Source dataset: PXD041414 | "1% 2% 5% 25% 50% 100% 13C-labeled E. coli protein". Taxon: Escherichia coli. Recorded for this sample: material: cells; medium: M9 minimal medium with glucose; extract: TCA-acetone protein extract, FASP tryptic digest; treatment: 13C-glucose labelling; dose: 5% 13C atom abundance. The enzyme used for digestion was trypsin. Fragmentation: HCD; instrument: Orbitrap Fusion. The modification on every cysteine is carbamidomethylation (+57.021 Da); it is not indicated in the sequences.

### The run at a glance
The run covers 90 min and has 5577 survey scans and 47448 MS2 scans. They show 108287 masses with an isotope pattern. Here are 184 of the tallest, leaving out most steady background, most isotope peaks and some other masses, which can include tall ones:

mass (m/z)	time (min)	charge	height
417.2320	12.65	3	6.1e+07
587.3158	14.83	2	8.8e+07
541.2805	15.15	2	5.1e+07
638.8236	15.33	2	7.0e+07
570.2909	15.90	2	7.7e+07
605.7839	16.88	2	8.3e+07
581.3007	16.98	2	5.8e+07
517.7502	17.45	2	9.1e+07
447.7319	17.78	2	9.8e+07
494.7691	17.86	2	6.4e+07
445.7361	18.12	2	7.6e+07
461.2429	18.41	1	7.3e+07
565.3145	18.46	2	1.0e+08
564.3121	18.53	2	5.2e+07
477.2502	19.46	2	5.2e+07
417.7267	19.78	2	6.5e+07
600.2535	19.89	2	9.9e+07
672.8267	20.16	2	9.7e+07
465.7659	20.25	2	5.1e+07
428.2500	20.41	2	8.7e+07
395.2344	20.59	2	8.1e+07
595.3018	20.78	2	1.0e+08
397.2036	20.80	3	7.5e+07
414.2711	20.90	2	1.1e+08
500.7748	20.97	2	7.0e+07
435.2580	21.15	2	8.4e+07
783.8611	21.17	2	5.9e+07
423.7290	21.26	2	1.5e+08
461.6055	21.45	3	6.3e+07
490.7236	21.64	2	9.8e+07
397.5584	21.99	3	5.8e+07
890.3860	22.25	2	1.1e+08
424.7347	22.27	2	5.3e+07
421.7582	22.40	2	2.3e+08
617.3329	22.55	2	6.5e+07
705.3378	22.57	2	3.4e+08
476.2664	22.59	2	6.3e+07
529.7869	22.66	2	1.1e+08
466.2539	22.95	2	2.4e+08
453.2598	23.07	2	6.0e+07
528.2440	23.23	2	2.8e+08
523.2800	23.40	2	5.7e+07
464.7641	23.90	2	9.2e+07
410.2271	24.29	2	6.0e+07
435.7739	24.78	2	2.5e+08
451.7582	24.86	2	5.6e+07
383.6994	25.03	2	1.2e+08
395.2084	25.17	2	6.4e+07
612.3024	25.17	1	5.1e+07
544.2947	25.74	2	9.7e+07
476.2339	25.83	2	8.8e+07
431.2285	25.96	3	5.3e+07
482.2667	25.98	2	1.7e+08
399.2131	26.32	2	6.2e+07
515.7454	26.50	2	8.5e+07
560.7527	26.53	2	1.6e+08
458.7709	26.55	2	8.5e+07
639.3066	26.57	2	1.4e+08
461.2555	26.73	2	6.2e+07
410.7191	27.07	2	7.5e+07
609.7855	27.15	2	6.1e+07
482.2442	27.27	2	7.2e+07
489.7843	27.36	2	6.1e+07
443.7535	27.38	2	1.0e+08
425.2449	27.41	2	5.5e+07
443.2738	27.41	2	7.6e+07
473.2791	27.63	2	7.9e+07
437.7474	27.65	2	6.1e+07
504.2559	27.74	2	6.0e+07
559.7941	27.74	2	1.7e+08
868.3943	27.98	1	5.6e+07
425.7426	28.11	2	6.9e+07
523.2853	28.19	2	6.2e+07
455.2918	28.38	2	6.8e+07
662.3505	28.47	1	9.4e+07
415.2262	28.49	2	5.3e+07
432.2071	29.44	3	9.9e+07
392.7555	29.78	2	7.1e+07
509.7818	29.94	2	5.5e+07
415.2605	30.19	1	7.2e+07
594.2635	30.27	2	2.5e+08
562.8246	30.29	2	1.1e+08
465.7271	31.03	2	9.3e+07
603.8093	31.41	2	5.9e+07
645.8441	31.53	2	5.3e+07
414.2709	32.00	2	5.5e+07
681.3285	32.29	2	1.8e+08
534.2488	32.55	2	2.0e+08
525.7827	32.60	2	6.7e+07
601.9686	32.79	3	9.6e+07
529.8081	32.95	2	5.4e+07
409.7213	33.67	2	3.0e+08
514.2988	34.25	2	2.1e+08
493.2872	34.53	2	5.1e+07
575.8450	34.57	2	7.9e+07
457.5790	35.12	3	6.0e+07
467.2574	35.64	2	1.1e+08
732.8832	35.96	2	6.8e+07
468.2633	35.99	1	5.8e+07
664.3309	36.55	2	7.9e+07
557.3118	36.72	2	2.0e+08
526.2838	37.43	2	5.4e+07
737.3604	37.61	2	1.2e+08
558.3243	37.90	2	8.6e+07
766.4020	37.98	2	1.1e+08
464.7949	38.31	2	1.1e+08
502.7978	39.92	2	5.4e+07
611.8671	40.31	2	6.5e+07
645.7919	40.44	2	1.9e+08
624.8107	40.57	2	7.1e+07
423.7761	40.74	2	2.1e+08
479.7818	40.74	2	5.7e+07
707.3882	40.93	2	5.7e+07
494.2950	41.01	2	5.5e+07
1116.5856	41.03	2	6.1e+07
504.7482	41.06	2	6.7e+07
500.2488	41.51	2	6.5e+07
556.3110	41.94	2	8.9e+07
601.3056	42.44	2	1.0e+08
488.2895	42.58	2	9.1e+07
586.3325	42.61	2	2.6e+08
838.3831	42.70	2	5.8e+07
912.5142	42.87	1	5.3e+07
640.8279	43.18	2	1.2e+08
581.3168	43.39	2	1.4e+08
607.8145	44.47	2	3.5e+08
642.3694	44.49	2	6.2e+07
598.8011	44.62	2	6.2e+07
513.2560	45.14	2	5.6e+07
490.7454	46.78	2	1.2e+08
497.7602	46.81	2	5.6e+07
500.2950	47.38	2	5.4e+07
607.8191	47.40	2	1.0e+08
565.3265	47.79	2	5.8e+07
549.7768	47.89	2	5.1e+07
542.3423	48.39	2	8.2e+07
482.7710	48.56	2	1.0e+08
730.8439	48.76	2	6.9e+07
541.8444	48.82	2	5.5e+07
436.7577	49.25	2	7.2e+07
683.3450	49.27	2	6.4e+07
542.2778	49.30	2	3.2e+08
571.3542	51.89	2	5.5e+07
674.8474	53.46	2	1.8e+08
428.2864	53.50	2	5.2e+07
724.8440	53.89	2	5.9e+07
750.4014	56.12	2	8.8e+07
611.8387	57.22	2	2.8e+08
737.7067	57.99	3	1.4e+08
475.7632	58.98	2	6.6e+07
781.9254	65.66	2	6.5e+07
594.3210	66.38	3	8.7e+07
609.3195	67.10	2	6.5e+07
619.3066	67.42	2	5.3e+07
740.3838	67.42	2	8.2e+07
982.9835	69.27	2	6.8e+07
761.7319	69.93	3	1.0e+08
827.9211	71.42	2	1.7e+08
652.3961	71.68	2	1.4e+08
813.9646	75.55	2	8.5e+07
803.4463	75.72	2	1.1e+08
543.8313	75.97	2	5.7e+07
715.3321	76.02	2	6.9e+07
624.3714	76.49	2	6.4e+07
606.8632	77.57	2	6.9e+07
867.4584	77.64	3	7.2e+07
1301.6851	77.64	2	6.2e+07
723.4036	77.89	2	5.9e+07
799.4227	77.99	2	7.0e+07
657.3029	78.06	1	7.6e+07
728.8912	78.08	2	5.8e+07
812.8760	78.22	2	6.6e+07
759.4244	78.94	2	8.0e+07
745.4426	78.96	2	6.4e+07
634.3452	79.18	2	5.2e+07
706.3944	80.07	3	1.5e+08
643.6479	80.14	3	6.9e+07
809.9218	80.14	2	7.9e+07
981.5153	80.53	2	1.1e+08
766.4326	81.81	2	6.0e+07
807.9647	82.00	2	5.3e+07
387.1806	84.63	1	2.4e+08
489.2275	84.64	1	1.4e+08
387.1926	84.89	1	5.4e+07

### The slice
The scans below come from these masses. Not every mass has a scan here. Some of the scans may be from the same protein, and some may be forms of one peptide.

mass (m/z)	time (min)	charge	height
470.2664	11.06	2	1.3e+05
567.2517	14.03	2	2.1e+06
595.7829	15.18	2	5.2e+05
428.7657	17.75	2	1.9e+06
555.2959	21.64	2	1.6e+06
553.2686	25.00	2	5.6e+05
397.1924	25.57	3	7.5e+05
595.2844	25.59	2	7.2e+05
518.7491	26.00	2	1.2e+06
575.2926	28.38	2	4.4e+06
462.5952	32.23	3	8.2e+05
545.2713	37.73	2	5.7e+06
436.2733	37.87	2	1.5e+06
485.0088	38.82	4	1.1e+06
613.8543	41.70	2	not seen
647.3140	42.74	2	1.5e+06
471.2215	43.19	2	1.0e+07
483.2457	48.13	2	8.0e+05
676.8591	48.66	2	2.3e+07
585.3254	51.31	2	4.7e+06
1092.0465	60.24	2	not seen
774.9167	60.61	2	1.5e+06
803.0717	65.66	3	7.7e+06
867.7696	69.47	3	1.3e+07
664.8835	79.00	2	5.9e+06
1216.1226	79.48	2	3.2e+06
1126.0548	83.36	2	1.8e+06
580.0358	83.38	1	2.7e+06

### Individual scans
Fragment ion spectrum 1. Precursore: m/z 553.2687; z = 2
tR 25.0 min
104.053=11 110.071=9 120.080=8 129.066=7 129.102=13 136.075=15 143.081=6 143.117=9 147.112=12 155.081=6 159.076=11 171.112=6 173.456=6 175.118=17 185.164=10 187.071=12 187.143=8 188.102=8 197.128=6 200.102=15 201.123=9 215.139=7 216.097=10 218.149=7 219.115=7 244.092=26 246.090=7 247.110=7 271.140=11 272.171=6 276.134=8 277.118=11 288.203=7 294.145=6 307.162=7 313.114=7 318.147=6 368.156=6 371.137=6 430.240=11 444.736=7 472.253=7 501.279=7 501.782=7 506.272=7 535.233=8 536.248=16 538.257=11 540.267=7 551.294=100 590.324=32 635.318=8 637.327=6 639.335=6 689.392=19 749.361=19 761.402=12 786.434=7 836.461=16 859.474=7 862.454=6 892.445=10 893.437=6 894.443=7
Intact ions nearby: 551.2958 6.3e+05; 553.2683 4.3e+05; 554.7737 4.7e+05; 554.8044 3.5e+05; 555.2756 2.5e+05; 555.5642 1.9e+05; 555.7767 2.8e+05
Labelled peaks:
| m/z | ion |
|---|---|
| 104.053 | Imm-M |
| 159.076 | a2 |
| 175.118 | y1 |
| 187.071 | b2 |
| 216.097 | a3 |
| 244.092 | b3 |
| 472.253 | y4-CH4SO |
| 536.248 | y4 |
| 635.318 | y5 |
| 749.361 | y6 |
Top candidate: DAGLNVVM(+15.99)DR (99%)
Protein: Uncharacterized protein YccU (yccU, P75874)

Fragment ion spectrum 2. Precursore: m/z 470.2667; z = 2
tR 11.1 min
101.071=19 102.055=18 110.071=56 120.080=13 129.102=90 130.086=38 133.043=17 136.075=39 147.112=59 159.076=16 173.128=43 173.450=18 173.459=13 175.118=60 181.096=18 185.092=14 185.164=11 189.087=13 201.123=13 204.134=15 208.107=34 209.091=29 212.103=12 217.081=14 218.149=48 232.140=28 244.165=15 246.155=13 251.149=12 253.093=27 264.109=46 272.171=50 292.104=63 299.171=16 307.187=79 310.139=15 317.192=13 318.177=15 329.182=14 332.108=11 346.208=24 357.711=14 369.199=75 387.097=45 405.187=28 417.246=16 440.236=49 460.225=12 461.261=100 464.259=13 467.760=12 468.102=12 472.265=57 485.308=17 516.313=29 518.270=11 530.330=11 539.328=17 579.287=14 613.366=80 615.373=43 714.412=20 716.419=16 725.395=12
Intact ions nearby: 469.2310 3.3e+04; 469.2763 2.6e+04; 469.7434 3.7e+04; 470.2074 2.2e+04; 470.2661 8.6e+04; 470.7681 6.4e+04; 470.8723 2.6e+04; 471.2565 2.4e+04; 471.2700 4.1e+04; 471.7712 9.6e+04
Labelled peaks:
| m/z | ion |
|---|---|
| 101.071 | a1 |
| 129.102 | y1-H2O |
| 130.086 | y1-NH3 |
| 147.112 | y1 |
| 201.123 | y2-NH3 |
| 208.107 | b2-H2O |
| 209.091 | b2-NH3 |
| 218.149 | y2 |
| 299.171 | a3 |
| 307.187 | y6++ |
| 310.139 | b3-NH3 |
| 329.182 | y3-NH3 |
| 346.208 | y3 |
| 357.711 | y7++ |
| 461.261 | prec-H2O++ |
| 516.313 | y5 |
| 613.366 | y6 |
| 714.412 | y7 |
Top candidate: QPTPGIQAK (99%)
Protein: Uncharacterized oxidoreductase YghA (yghA, P0AG85)

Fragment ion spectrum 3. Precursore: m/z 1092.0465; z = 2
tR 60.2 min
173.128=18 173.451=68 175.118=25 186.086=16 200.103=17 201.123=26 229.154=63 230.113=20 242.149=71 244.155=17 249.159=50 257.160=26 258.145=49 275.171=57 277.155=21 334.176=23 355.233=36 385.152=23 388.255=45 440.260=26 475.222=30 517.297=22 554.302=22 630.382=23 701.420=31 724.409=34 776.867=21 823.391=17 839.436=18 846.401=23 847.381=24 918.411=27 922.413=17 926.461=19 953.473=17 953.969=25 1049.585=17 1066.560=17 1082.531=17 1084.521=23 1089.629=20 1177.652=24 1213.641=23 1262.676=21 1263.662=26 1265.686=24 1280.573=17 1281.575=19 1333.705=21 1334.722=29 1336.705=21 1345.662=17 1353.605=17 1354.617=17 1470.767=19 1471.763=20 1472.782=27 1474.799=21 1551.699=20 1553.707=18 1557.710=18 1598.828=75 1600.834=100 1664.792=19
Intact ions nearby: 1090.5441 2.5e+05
Labelled peaks:
| m/z | ion |
|---|---|
| 242.149 | internal-IGA |
| 249.159 | a2 |
| 257.160 | y2-H2O |
| 258.145 | y2-NH3 |
| 275.171 | y2 |
| 277.155 | b2 |
| 334.176 | b3 |
| 388.255 | y3 |
| 517.297 | y4 |
| 630.382 | y5 |
| 701.420 | y6 |
| 823.391 | b16-H2O++ |
| 847.381 | b8 |
| 918.411 | b9 |
| 1262.676 | y11 |
| 1280.573 | b12 |
| 1281.575 | b12 isotope |
| 1333.705 | y12 |
| 1470.767 | y13 |
| 1471.763 | y13 isotope |
Top candidate: YIGASSMHASQFAQALELQK as its M+3 isotope (99%)
Protein: 1-deoxyxylulose-5-phosphate synthase YajO (yajO, P77735)

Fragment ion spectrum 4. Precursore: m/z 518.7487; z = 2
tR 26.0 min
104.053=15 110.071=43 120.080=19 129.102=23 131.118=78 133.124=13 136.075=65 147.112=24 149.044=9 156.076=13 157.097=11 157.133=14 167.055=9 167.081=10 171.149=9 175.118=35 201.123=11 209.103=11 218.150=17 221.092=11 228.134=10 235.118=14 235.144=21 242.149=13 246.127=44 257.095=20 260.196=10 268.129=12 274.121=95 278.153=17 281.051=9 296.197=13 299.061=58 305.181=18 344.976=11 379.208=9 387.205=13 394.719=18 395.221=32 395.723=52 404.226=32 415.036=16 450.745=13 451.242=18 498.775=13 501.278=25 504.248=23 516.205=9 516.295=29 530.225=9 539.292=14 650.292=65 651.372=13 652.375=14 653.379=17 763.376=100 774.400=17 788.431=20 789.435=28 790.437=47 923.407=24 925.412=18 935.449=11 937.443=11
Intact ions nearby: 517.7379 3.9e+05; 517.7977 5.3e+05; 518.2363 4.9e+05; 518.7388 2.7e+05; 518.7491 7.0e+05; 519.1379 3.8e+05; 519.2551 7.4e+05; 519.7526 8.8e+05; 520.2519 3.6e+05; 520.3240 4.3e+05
Labelled peaks:
| m/z | ion |
|---|---|
| 104.053 | Imm-M |
| 175.118 | y1 |
| 246.127 | a2 |
| 274.121 | b2 |
| 387.205 | b3 |
| 404.226 | y3 |
| 650.292 | y5 |
| 763.376 | y6 |
| 923.407 | y7 |
Top candidate: LCLMDTQR (99%)
Protein: Magnesium transport protein CorA (corA, P0ABI6)

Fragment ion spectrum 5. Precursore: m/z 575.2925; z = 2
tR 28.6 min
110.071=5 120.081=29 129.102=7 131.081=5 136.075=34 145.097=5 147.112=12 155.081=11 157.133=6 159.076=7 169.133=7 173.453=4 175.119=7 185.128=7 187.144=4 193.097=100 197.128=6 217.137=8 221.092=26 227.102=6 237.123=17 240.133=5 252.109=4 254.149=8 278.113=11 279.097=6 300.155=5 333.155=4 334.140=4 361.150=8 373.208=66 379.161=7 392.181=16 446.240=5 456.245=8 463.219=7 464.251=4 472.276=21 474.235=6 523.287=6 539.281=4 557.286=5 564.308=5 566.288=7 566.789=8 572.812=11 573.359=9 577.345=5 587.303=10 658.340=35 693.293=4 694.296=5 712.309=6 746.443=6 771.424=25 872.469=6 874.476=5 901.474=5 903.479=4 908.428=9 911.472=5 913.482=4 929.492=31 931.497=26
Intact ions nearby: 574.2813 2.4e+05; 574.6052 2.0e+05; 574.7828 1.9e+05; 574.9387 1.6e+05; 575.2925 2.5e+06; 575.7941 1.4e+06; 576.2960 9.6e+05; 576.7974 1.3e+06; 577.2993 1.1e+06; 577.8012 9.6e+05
Labelled peaks:
| m/z | ion |
|---|---|
| 129.102 | y1-H2O |
| 131.081 | internal-GT-CO |
| 136.075 | Imm-Y |
| 147.112 | y1 |
| 157.133 | internal-LA-CO |
| 159.076 | internal-GT |
| 169.133 | internal-VP-CO |
| 185.128 | internal-LA |
| 193.097 | a2 |
| 197.128 | internal-VP |
| 221.092 | b2 |
| 227.102 | internal-PE |
| 278.113 | b3 |
| 300.155 | internal-LAD |
| 361.150 | b4-H2O |
| 373.208 | y3 |
| 379.161 | b4 |
| 456.245 | y9-H2O++ |
| 472.276 | y4 |
| 474.235 | b5-H2O |
| 566.288 | prec-H2O++ |
| 566.789 | prec-H2O++ isotope |
| 587.303 | y5 |
| 658.340 | y6 |
| 771.424 | y7 |
| 872.469 | y8 |
| 929.492 | y9 |
Top candidate: GYGTLADVPEK (99%)
Protein: Uncharacterized protein YccU (yccU, P75874)

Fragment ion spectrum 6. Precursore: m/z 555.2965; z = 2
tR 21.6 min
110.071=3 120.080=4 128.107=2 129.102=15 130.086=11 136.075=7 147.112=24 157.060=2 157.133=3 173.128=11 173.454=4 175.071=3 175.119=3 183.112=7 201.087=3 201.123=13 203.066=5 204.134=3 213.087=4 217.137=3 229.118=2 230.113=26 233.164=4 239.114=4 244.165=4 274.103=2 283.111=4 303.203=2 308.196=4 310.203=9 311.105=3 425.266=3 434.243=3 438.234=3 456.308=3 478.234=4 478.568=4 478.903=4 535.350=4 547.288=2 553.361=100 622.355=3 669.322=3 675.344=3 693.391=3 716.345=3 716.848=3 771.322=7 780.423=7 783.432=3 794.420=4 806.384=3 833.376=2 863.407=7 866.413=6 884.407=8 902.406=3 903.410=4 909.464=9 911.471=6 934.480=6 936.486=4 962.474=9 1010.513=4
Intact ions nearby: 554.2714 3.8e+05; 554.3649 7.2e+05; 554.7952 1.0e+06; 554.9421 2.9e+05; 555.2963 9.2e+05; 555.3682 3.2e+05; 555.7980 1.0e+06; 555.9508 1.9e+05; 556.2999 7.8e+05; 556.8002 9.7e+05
Labelled peaks:
| m/z | ion |
|---|---|
| 129.102 | y1-H2O |
| 130.086 | y1-NH3 |
| 136.075 | Imm-Y |
| 147.112 | y1 |
| 173.128 | a2 |
| 183.112 | b2-H2O |
| 201.123 | b2 |
| 230.113 | internal-SAA |
| 438.234 | y4 |
| 622.355 | y6 |
| 693.391 | y7 |
| 780.423 | y8 |
| 909.464 | y9 |
| 1010.513 | y10 |
Top candidate: VTESAALAGYK (99%)
Protein: Fructose-1,6-bisphosphatase 1 class 2 (glpX, P0A9C9)

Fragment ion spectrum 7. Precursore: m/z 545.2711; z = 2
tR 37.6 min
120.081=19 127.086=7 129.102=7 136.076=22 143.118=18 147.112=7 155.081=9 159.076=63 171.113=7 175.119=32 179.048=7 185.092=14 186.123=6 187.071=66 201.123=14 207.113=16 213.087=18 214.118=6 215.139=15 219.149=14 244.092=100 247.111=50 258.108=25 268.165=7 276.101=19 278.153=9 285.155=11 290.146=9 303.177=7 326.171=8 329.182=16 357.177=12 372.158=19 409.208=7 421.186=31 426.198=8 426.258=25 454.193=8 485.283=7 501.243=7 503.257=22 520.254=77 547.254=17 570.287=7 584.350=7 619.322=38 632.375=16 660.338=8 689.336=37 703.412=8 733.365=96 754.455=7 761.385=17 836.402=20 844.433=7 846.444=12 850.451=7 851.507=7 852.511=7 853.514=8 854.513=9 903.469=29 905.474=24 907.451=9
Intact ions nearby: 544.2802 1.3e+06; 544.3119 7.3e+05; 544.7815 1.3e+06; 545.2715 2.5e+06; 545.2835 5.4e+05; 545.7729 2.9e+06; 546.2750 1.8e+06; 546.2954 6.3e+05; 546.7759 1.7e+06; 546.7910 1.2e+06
Compared with scan 1, the neutral mass is about 16.00 Da lighter. Shared peaks include that scan's b2, b3 and y1. Moved by the same mass: scan 1's y4 to 520.254, y5 to 619.322, y6 to 733.365.
Labelled peaks:
| m/z | ion |
|---|---|
| 143.118 | internal-GL-CO |
| 159.076 | a2 |
| 171.113 | internal-GL |
| 175.119 | y1 |
| 186.123 | internal-NV-CO |
| 187.071 | b2 |
| 214.118 | internal-NV |
| 244.092 | b3 |
| 285.155 | internal-GLN |
| 290.146 | y2 |
| 329.182 | a4 |
| 357.177 | b4 |
| 421.186 | y3 |
| 454.193 | b5-NH3 |
| 520.254 | y4 |
| 570.287 | b6 |
| 619.322 | y5 |
| 733.365 | y6 |
| 846.444 | y7 |
| 903.469 | y8 |
Top candidate: DAGLNVVMDR (99%)
Protein: Uncharacterized protein YccU (yccU, P75874)

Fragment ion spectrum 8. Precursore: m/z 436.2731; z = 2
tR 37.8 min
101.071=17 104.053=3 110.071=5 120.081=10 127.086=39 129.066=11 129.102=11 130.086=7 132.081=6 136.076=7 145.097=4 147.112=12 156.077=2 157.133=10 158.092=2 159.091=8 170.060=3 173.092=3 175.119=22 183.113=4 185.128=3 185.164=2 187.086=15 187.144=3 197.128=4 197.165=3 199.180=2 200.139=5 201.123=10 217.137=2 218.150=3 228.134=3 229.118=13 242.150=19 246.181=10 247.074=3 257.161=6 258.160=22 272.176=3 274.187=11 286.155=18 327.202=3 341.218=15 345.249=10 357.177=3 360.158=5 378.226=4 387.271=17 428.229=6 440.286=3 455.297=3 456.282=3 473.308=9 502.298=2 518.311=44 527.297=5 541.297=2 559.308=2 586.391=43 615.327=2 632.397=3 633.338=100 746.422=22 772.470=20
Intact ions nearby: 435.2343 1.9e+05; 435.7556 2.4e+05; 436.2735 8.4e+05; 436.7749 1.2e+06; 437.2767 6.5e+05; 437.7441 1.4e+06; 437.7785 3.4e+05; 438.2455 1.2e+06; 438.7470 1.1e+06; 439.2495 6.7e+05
Labelled peaks:
| m/z | ion |
|---|---|
| 101.071 | Imm-Q |
| 129.102 | y1-H2O |
| 130.086 | y1-NH3 |
| 147.112 | y1 |
| 159.091 | Imm-W |
| 246.181 | y2 |
| 258.160 | a2 |
| 286.155 | b2 |
| 327.202 | internal-QVV |
| 341.218 | internal-IQV |
| 345.249 | y3 |
| 378.226 | y6-NH3++ |
| 428.229 | internal-WIQ |
| 440.286 | internal-IQVV |
| 455.297 | y4-H2O |
| 456.282 | y4-NH3 |
| 473.308 | y4 |
| 527.297 | b4 |
| 586.391 | y5 |
| 772.470 | y6 |
Top candidate: VWIQVVK (99%)
Protein: Quercetin 2,3-dioxygenase (yhhW, P58116)

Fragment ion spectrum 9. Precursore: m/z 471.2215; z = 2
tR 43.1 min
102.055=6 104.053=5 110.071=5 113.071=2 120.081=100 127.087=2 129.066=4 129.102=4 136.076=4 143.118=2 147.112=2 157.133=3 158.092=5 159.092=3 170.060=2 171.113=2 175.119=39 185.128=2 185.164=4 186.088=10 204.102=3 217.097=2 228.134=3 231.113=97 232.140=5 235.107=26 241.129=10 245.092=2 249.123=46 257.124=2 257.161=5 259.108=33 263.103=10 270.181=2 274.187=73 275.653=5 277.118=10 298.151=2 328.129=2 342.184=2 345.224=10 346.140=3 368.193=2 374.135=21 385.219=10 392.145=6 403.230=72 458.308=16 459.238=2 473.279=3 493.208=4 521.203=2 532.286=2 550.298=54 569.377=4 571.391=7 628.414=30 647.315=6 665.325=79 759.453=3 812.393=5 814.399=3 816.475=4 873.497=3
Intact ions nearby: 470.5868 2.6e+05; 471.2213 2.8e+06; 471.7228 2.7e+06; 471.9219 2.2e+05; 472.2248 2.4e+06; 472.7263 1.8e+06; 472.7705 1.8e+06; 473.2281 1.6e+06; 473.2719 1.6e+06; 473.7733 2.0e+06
Labelled peaks:
| m/z | ion |
|---|---|
| 102.055 | a1 |
| 120.081 | Imm-F |
| 158.092 | y1-NH3 |
| 175.119 | y1 |
| 235.107 | internal-FD-CO |
| 249.123 | a2 |
| 257.161 | y2-NH3 |
| 259.108 | b2-H2O |
| 263.103 | internal-FD |
| 274.187 | y2 |
| 275.653 | y4++ |
| 277.118 | b2 |
| 374.135 | b3-H2O |
| 385.219 | y3-H2O |
| 392.145 | b3 |
| 403.230 | y3 |
| 521.203 | b4-H2O |
| 532.286 | y4-H2O |
| 550.298 | y4 |
| 647.315 | y5-H2O |
| 665.325 | y5 |
| 812.393 | y6 |
Top candidate: EFDFEVR (99%)
Protein: Serine--tRNA ligase (serS, P0A8L3)

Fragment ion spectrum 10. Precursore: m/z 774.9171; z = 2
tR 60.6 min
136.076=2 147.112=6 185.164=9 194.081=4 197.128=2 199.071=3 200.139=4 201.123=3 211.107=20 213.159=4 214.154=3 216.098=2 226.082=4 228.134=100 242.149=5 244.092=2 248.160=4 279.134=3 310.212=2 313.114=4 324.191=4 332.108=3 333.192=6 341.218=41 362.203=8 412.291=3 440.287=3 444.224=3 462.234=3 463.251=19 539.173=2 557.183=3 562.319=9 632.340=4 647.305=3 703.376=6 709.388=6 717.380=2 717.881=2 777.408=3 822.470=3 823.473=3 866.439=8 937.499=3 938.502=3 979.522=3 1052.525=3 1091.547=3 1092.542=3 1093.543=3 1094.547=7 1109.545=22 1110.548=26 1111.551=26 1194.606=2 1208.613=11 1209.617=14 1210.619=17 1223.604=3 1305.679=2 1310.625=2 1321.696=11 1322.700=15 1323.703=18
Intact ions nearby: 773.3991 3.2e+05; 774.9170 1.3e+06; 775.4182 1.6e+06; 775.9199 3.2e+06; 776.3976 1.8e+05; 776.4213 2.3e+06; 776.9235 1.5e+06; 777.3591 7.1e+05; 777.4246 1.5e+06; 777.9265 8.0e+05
Labelled peaks:
| m/z | ion |
|---|---|
| 147.112 | y1 |
| 214.154 | a2 |
| 242.149 | b2 |
| 248.160 | y2 |
| 324.191 | b3-NH3 |
| 341.218 | b3 |
| 362.203 | y3 |
| 412.291 | a4 |
| 440.287 | b4 |
| 462.234 | internal-FVTN |
| 463.251 | y4 |
| 562.319 | y5 |
| 709.388 | y6 |
| 822.470 | y7 |
| 937.499 | y8 |
| 938.502 | y8 isotope |
| 1052.525 | y9 |
| 1109.545 | y10 |
| 1110.548 | y10 isotope |
| 1111.551 | y10 2nd isotope |
| 1208.613 | y11 |
| 1209.617 | y11 isotope |
| 1210.619 | y11 2nd isotope |
Top candidate: IQVVGDDLFVTNTK (75%)

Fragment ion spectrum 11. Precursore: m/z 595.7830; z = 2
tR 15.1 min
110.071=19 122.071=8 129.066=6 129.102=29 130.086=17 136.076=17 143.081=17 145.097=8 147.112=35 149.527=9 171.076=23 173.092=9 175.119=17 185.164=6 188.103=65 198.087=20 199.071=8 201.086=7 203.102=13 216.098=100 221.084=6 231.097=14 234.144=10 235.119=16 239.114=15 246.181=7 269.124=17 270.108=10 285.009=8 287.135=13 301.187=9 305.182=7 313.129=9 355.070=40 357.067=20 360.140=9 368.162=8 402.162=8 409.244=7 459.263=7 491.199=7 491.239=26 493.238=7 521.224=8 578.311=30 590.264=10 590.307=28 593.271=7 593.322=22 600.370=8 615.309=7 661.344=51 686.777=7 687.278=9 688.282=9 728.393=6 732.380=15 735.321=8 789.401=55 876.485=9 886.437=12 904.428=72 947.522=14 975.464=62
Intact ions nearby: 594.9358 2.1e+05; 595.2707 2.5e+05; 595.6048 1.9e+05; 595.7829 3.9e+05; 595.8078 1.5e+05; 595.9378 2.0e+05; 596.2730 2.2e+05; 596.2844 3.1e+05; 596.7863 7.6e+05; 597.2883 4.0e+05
Labelled peaks:
| m/z | ion |
|---|---|
| 129.066 | internal-GA |
| 143.081 | internal-AA |
| 145.097 | internal-TA-CO |
| 173.092 | internal-TA |
| 175.119 | y1 |
| 188.103 | a2 |
| 198.087 | b2-H2O |
| 199.071 | b2-NH3 |
| 216.098 | b2 |
| 269.124 | b3-H2O |
| 270.108 | b3-NH3 |
| 287.135 | b3 |
| 402.162 | b4 |
| 491.239 | y4 |
| 590.307 | y5 |
| 661.344 | y6 |
| 732.380 | y7 |
| 789.401 | y8 |
| 904.428 | y9 |
| 975.464 | y10 |
Top candidate: NTADGAAVNAMR (99%)
Protein: Fructose-1,6-bisphosphatase 1 class 2 (glpX, P0A9C9)

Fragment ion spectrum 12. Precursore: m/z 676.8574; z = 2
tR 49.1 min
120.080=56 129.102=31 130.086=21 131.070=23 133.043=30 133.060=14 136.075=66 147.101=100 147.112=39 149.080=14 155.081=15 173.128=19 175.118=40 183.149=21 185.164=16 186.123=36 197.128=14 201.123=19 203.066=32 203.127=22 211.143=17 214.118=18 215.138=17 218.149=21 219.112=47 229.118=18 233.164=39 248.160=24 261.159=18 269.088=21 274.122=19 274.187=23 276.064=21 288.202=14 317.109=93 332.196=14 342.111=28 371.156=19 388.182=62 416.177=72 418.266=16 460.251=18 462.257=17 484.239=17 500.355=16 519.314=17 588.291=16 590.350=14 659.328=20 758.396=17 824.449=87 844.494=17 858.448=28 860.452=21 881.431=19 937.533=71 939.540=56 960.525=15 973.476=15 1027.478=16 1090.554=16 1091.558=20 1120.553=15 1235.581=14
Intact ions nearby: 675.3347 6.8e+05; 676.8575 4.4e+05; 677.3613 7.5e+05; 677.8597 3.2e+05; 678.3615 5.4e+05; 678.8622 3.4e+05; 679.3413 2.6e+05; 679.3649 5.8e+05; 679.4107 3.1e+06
Labelled peaks:
| m/z | ion |
|---|---|
| 120.080 | Imm-F |
| 129.102 | y1-H2O |
| 130.086 | y1-NH3 |
| 147.112 | y1 |
| 203.066 | b2 |
| 248.160 | y2 |
| 317.109 | b3 |
| 388.182 | a4 |
| 416.177 | b4 |
| 418.266 | y4 |
| 519.314 | y5 |
| 590.350 | y6 |
| 824.449 | y8 |
| 937.533 | y9 |
Top candidate: SDNVIFSATGITK (99%)
Protein: Fructose-1,6-bisphosphatase 1 class 2 (glpX, P0A9C9)

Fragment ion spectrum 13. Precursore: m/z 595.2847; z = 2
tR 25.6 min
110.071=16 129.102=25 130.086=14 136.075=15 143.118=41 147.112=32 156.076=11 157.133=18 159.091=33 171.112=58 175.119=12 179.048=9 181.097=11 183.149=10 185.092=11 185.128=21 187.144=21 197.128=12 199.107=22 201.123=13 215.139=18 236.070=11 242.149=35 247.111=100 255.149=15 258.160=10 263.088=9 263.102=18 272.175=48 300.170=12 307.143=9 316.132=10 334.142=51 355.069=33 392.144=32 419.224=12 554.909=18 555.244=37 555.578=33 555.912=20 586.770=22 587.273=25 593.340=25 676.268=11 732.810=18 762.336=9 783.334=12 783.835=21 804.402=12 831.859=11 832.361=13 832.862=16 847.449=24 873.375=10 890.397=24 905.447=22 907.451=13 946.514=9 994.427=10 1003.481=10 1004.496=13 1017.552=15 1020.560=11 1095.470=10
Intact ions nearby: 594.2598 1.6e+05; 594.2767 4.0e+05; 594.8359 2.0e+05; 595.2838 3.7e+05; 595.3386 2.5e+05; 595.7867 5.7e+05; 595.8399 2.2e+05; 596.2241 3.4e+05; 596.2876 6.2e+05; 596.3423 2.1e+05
Labelled peaks:
| m/z | ion |
|---|---|
| 110.071 | Imm-H |
| 129.102 | y1-H2O |
| 130.086 | y1-NH3 |
| 147.112 | y1 |
| 159.091 | Imm-W |
| 272.175 | a2 |
| 300.170 | b2 |
| 586.770 | prec-NH3++ |
| 587.273 | prec-NH3++ isotope |
| 762.336 | y6 |
| 873.375 | y7-NH3 |
| 890.397 | y7 |
| 1003.481 | y8 |
Top candidate: WLQEHFSDK (99%)
Protein: Ribosomal RNA large subunit methyltransferase E (rlmE, P0C0R8)

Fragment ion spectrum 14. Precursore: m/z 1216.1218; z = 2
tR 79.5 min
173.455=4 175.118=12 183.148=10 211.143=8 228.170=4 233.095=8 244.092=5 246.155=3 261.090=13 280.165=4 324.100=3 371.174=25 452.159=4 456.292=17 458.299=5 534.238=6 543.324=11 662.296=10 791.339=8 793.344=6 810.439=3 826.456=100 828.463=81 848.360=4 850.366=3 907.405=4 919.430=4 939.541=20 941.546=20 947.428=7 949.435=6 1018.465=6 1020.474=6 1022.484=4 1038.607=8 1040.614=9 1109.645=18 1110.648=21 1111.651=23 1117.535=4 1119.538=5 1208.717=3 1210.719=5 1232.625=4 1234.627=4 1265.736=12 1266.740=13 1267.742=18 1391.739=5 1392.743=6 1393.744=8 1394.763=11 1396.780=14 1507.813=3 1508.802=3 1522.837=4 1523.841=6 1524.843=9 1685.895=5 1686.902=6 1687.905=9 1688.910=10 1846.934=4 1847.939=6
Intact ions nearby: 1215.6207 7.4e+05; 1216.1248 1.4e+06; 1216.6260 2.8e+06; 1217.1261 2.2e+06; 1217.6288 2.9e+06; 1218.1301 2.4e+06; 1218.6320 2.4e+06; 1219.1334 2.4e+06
Labelled peaks:
| m/z | ion |
|---|---|
| 175.118 | y1 |
| 233.095 | a2 |
| 246.155 | y2 |
| 261.090 | b2 |
| 371.174 | internal-PLC |
| 452.159 | internal-CYQ |
| 456.292 | y4 |
| 534.238 | internal-PLCY |
| 543.324 | y5 |
| 662.296 | internal-PLCYQ |
| 791.339 | internal-PLCYQE |
| 826.456 | y7 |
| 907.405 | b7 |
| 939.541 | y8 |
| 1038.607 | y9 |
| 1109.645 | y10 |
| 1110.648 | y10 isotope |
| 1111.651 | y10 2nd isotope |
| 1208.717 | y11 |
| 1265.736 | y12 |
| 1266.740 | y12 isotope |
| 1267.742 | y12 2nd isotope |
| 1394.763 | y13 |
| 1522.837 | y14 |
| 1523.841 | y14 isotope |
| 1524.843 | y14 2nd isotope |
| 1685.895 | y15 |
| 1686.902 | y15 isotope |
| 1687.905 | y15 2nd isotope |
| 1688.910 | y15 3rd isotope |
Top candidate: EMLPLCYQEGVAVIPWSPLAR as its M+2 isotope (99%)
Protein: 1-deoxyxylulose-5-phosphate synthase YajO (yajO, P77735)

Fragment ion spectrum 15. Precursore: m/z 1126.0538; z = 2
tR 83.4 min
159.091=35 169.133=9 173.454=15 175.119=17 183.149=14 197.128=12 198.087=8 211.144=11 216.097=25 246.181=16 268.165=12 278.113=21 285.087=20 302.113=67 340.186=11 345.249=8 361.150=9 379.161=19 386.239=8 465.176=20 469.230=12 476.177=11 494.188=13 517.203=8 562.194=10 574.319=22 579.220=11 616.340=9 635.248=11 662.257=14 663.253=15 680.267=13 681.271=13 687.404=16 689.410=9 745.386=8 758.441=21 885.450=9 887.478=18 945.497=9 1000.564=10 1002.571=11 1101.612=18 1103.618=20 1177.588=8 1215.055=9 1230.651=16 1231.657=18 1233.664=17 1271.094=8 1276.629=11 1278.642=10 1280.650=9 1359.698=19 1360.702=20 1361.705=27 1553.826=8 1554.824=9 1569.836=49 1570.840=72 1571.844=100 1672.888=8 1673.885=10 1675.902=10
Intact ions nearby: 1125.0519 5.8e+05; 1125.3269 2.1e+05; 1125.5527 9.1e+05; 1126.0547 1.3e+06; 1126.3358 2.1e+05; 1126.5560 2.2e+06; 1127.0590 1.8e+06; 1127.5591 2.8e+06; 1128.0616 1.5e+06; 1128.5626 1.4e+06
Labelled peaks:
| m/z | ion |
|---|---|
| 159.091 | Imm-W |
| 246.181 | y2 |
| 302.113 | b2 |
| 340.186 | internal-PIE |
| 345.249 | y3 |
| 361.150 | internal-YNT-H2O |
| 379.161 | internal-YNT |
| 465.176 | b3 |
| 469.230 | internal-PIEE |
| 494.188 | internal-DYNT |
| 562.194 | b4-NH3 |
| 574.319 | y5 |
| 579.220 | b4 |
| 662.257 | b5-H2O |
| 680.267 | b5 |
| 681.271 | b5 isotope |
| 687.404 | y6 |
| 758.441 | y7 |
| 887.478 | y8 |
| 1000.564 | y9 |
| 1101.612 | y10 |
| 1230.651 | y11 |
| 1231.657 | y11 isotope |
| 1359.698 | y12 |
| 1360.702 | y12 isotope |
| 1361.705 | y12 2nd isotope |
| 1569.836 | y14 |
| 1570.840 | y14 isotope |
| 1571.844 | y14 2nd isotope |
Top candidate: WDYNTPIEETLEALNDVVK as its M+2 isotope (99%)
Protein: 1-deoxyxylulose-5-phosphate synthase YajO (yajO, P77735)

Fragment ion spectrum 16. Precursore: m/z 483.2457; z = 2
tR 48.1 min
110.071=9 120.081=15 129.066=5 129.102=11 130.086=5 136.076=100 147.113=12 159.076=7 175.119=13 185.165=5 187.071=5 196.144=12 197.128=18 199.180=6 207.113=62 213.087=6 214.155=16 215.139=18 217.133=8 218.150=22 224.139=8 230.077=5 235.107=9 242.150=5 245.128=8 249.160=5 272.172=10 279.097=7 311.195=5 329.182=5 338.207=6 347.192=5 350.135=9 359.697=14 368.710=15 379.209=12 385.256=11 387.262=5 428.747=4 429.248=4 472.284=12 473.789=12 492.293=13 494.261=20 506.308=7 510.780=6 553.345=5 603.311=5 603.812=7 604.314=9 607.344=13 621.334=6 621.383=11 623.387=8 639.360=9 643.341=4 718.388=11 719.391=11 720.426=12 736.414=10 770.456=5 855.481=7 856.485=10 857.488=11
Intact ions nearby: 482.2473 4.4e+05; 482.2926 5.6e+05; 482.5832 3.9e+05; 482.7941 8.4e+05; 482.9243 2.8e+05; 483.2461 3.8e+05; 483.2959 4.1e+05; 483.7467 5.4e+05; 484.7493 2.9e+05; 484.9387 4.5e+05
Labelled peaks:
| m/z | ion |
|---|---|
| 120.081 | Imm-F |
| 175.119 | y1 |
| 230.077 | b3 |
| 368.710 | y6++ |
| 379.209 | y3 |
| 492.293 | y4 |
| 639.360 | y5 |
| 719.391 | y6-NH3 |
| 736.414 | y6 |
Top candidate: GGDPFIFGR (90%)
Protein: Siroheme synthase (cysG, P0AEA9)

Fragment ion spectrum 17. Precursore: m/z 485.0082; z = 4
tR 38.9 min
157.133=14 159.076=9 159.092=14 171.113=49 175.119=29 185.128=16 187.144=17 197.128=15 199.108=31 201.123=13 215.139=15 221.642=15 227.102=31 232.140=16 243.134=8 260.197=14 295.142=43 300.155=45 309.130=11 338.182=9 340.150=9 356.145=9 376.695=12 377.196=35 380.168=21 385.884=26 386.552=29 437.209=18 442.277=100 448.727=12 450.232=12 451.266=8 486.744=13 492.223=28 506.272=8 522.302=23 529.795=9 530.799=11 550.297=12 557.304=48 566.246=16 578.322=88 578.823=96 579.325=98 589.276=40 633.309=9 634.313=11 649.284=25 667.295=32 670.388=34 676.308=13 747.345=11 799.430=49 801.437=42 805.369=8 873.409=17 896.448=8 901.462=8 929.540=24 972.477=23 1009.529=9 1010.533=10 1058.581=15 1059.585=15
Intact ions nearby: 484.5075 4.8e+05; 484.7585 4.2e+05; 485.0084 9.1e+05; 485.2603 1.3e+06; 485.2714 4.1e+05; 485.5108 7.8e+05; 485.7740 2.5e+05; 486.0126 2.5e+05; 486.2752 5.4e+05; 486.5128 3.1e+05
Labelled peaks:
| m/z | ion |
|---|---|
| 159.092 | Imm-W |
| 187.144 | y3++ |
| 260.197 | y2 |
| 309.130 | b3 |
| 356.145 | internal-PEE |
| 380.168 | b4 |
| 385.884 | y10+++ |
| 529.795 | y9++ |
| 566.246 | b5 |
| 578.322 | y10++ |
| 578.823 | y10++ isotope |
| 579.325 | y10++ 2nd isotope |
| 649.284 | b6-H2O |
| 667.295 | b6 |
| 929.540 | y8 |
| 1058.581 | y9 |
| 1059.585 | y9 isotope |
Top candidate: GNHAWTLPEESSRPIIK as its M+2 isotope (99%)
Protein: 1-deoxyxylulose-5-phosphate synthase YajO (yajO, P77735)

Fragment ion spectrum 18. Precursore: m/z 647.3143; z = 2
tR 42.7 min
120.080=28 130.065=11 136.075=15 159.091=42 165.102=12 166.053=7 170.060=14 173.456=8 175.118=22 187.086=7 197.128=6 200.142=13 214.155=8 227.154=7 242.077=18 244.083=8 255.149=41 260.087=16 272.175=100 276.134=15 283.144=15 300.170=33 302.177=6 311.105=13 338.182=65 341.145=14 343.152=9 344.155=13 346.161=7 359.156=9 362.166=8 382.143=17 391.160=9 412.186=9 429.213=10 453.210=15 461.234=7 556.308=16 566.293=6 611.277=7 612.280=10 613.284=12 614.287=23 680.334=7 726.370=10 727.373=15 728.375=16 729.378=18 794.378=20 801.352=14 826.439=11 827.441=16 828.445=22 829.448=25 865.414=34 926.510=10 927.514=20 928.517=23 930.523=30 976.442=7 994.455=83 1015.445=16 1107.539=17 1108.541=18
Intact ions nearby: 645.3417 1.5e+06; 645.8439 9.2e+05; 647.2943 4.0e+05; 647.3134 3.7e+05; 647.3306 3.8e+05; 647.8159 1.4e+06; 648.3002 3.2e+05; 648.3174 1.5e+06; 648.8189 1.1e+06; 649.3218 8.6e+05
Labelled peaks:
| m/z | ion |
|---|---|
| 136.075 | Imm-Y |
| 159.091 | Imm-W |
| 175.118 | y1 |
| 272.175 | a2 |
| 300.170 | b2 |
| 338.182 | y2 |
| 429.213 | b3 |
| 453.210 | y3 |
| 566.293 | y4 |
| 614.287 | b5 |
| 680.334 | y5 |
| 794.378 | y6 |
| 865.414 | y7 |
| 976.442 | y8-H2O |
| 994.455 | y8 |
| 1107.539 | y9 |
| 1108.541 | y9 isotope |
Top candidate: WLEANNIDYR (99%)
Protein: Protein YffB (yffB, P24178)

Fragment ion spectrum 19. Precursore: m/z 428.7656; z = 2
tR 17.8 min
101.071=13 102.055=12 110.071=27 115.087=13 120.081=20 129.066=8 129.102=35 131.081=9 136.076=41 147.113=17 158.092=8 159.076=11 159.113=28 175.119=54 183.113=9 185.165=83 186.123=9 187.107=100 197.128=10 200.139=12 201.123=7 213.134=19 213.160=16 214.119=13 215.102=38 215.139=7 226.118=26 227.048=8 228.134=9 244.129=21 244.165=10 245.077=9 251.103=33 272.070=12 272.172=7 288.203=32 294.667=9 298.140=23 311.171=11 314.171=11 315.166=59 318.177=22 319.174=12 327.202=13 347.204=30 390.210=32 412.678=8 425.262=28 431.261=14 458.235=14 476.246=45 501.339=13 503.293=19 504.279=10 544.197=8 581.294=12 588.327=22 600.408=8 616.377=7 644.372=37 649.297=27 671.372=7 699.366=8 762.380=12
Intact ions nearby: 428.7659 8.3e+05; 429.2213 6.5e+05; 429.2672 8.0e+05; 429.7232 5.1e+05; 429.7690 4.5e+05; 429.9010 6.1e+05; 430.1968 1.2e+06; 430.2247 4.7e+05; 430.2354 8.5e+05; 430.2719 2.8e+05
Labelled peaks:
| m/z | ion |
|---|---|
| 129.102 | y1-H2O |
| 147.113 | y1 |
| 185.165 | a2 |
| 186.123 | y2-H2O |
| 187.107 | y2-NH3 |
| 213.160 | b2 |
| 318.177 | y3 |
| 327.202 | b3 |
| 431.261 | y4 |
| 644.372 | y6 |
Top candidate: VINVINGK (99%)
Protein: Outer membrane protein Slp (slp, P37194)

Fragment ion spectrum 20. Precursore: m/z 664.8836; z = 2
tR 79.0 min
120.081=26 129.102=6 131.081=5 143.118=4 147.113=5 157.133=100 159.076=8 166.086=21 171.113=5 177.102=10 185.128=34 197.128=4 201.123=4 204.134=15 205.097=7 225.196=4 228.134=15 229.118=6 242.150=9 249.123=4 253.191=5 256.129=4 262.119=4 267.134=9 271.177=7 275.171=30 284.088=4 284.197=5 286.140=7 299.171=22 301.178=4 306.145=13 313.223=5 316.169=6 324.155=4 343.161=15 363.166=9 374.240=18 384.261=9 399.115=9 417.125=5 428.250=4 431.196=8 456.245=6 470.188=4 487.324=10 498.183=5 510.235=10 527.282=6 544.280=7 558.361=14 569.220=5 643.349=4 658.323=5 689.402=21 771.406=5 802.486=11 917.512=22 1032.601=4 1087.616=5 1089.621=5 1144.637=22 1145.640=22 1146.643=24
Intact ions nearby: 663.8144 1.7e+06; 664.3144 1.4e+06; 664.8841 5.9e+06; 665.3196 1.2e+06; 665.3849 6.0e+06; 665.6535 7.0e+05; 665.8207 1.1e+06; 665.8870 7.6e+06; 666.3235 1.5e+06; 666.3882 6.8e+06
Labelled peaks:
| m/z | ion |
|---|---|
| 129.102 | y1-H2O |
| 143.118 | internal-LG-CO |
| 147.113 | y1 |
| 157.133 | a2 |
| 171.113 | internal-LG |
| 185.128 | b2 |
| 201.123 | internal-LD-CO |
| 204.134 | y2 |
| 228.134 | internal-LGG |
| 229.118 | internal-LD |
| 242.150 | b3 |
| 271.177 | a4 |
| 275.171 | y3 |
| 284.197 | internal-ALV |
| 286.140 | internal-GLD |
| 299.171 | b4 |
| 316.169 | internal-IMA |
| 343.161 | internal-GGLD |
| 374.240 | y4 |
| 431.196 | internal-DIMA |
| 487.324 | y5 |
| 527.282 | b6 |
| 558.361 | y6 |
| 689.402 | y7 |
| 771.406 | b8 |
| 802.486 | y8 |
| 917.512 | y9 |
| 1087.616 | y11 |
| 1144.637 | y12 |
| 1145.640 | y12 isotope |
| 1146.643 | y12 2nd isotope |
Top candidate: ALGGLDIMALVAGK (99%)
Protein: Uncharacterized oxidoreductase YghA (yghA, P0AG85)

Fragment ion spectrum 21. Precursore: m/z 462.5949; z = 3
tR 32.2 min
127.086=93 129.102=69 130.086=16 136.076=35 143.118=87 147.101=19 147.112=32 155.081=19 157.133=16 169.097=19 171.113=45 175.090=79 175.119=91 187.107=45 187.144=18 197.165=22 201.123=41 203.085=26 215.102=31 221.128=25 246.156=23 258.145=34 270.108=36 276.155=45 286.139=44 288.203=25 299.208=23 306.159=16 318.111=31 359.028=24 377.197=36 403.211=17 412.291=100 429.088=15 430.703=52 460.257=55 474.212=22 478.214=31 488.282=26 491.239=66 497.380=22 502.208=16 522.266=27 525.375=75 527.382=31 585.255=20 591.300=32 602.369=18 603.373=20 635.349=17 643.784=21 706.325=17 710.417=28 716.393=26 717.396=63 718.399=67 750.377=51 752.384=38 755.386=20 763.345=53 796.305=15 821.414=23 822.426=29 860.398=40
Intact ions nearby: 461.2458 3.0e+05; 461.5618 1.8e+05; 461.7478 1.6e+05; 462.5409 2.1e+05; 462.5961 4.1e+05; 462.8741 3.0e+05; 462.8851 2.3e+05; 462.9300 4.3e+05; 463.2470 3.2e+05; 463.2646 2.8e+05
Labelled peaks:
| m/z | ion |
|---|---|
| 129.102 | y1-H2O |
| 130.086 | y1-NH3 |
| 147.112 | y1 |
| 258.145 | y2-H2O |
| 270.108 | internal-PGD |
| 276.155 | y2 |
| 286.139 | internal-GDL |
| 299.208 | b3 |
| 412.291 | b4 |
| 430.703 | y8++ |
| 478.214 | y4 |
| 497.380 | a5 |
| 525.375 | b5 |
| 585.255 | internal-PGDLSD |
| 591.300 | y5 |
| 706.325 | y6 |
| 763.345 | y7 |
| 860.398 | y8 |
Top candidate: KAVLLPGDLSDEK as its M+1 isotope (99%)
Protein: Uncharacterized oxidoreductase YghA (yghA, P0AG85)

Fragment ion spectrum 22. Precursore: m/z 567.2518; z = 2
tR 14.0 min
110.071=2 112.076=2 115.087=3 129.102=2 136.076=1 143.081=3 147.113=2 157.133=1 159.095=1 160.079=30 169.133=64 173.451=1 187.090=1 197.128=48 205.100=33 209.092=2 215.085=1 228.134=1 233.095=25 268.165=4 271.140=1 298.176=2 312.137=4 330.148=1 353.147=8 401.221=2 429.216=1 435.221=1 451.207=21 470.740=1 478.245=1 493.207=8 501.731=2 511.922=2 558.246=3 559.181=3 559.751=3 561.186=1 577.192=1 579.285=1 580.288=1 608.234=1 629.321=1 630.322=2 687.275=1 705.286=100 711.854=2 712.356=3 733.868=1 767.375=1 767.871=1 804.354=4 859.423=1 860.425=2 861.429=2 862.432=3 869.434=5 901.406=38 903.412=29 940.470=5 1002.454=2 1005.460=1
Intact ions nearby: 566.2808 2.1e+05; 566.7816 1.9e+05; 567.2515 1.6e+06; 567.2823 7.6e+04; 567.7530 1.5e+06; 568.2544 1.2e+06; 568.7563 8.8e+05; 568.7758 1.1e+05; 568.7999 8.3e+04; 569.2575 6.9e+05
Labelled peaks:
| m/z | ion |
|---|---|
| 129.102 | y1-H2O |
| 147.113 | y1 |
| 169.133 | internal-PV-CO |
| 197.128 | internal-PV |
| 205.100 | a2 |
| 215.085 | b2-H2O |
| 233.095 | b2 |
| 298.176 | internal-TPV |
| 312.137 | b3-H2O |
| 330.148 | b3 |
| 353.147 | y6++ |
| 401.221 | a4 |
| 429.216 | b4 |
| 451.207 | y8++ |
| 493.207 | y4 |
| 501.731 | y9++ |
| 558.246 | prec-H2O++ |
| 559.181 | internal-PDCGE |
| 608.234 | y5 |
| 687.275 | y6-H2O |
| 705.286 | y6 |
| 804.354 | y7 |
| 901.406 | y8 |
| 1002.454 | y9 |
Top candidate: MTPVPDCGEK (99%)
Protein: Uncharacterized oxidoreductase YghA (yghA, P0AG85)

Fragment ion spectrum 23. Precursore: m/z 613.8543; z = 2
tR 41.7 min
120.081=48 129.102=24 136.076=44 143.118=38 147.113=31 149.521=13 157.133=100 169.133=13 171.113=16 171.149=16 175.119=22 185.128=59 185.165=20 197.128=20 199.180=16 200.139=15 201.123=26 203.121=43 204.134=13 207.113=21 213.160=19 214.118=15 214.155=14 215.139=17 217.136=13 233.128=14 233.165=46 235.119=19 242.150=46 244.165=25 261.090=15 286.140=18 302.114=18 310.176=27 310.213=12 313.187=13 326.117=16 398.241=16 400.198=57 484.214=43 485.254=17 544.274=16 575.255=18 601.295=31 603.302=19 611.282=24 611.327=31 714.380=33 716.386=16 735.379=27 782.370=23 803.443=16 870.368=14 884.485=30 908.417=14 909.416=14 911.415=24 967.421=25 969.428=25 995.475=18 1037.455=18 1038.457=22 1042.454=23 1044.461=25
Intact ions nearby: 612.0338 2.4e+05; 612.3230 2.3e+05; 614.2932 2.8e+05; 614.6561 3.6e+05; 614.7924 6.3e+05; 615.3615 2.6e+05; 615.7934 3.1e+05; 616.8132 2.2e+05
Labelled peaks:
| m/z | ion |
|---|---|
| 129.102 | y1-H2O |
| 147.113 | y1 |
| 157.133 | a2 |
| 185.128 | b2 |
| 398.241 | b4 |
| 714.380 | y6 |
Top candidate: ALVNLNPEQVK as its M+2 isotope (45%)
Protein: DEAD/DEAH box helicase (Z5948, A0A9Q7EEA2), if the peptide is right

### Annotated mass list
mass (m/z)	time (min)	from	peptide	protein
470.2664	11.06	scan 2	QPTPGIQAK	yghA
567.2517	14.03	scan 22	MTPVPDCGEK	yghA
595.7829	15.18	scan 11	NTADGAAVNAMR	glpX
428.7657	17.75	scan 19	VINVINGK	slp
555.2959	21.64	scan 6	VTESAALAGYK	glpX
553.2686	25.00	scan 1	DAGLNVVM(+15.99)DR	yccU
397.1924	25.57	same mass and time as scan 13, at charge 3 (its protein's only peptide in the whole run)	WLQEHFSDK	rlmE (rests on one peptide)
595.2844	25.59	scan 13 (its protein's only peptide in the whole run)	WLQEHFSDK	rlmE (rests on one peptide)
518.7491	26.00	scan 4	LCLMDTQR	corA
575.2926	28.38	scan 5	GYGTLADVPEK	yccU
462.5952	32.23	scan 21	KAVLLPGDLSDEK as its M+1 isotope	yghA
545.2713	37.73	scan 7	DAGLNVVMDR	yccU
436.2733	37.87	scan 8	VWIQVVK	yhhW
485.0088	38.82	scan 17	GNHAWTLPEESSRPIIK as its M+2 isotope	yajO
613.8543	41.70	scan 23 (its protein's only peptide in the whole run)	ALVNLNPEQVK as its M+2 isotope (only a guess)	DEAD/DEAH box helicase (A0A9Q7EEA2), if the peptide is right (rests on one peptide)
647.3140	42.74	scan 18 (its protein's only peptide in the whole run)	WLEANNIDYR	yffB (rests on one peptide)
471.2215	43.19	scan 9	EFDFEVR	serS
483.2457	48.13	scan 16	GGDPFIFGR	cysG
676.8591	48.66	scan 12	SDNVIFSATGITK	glpX
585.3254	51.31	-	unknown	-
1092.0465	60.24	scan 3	YIGASSMHASQFAQALELQK as its M+3 isotope	yajO
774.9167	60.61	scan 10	IQVVGDDLFVTNTK (uncertain)	-
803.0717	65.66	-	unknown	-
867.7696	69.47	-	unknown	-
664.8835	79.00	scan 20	ALGGLDIMALVAGK	yghA
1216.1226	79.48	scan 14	EMLPLCYQEGVAVIPWSPLAR as its M+2 isotope	yajO
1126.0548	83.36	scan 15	WDYNTPIEETLEALNDVVK as its M+2 isotope	yajO
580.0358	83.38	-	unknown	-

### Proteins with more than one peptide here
- Scans 1, 5 and 7: 2 peptides of Uncharacterized protein YccU (yccU, P75874). These scans cover residues 60-70 and 115-124 of its 137 residues.
- Scans 2, 20, 21 and 22: 4 peptides of Uncharacterized oxidoreductase YghA (yghA, P0AG85). These scans cover residues 21-39, 101-113 and 125-138 of its 294 residues.
- Scans 3, 14, 15 and 17: 4 peptides of 1-deoxyxylulose-5-phosphate synthase YajO (yajO, P77735). These scans cover residues 29-45, 129-147, 153-172 and 196-216 of its 324 residues.
- Scans 6, 11 and 12: 3 peptides of Fructose-1,6-bisphosphatase 1 class 2 (glpX, P0A9C9). These scans cover residues 12-22, 30-41 and 275-287 of its 336 residues.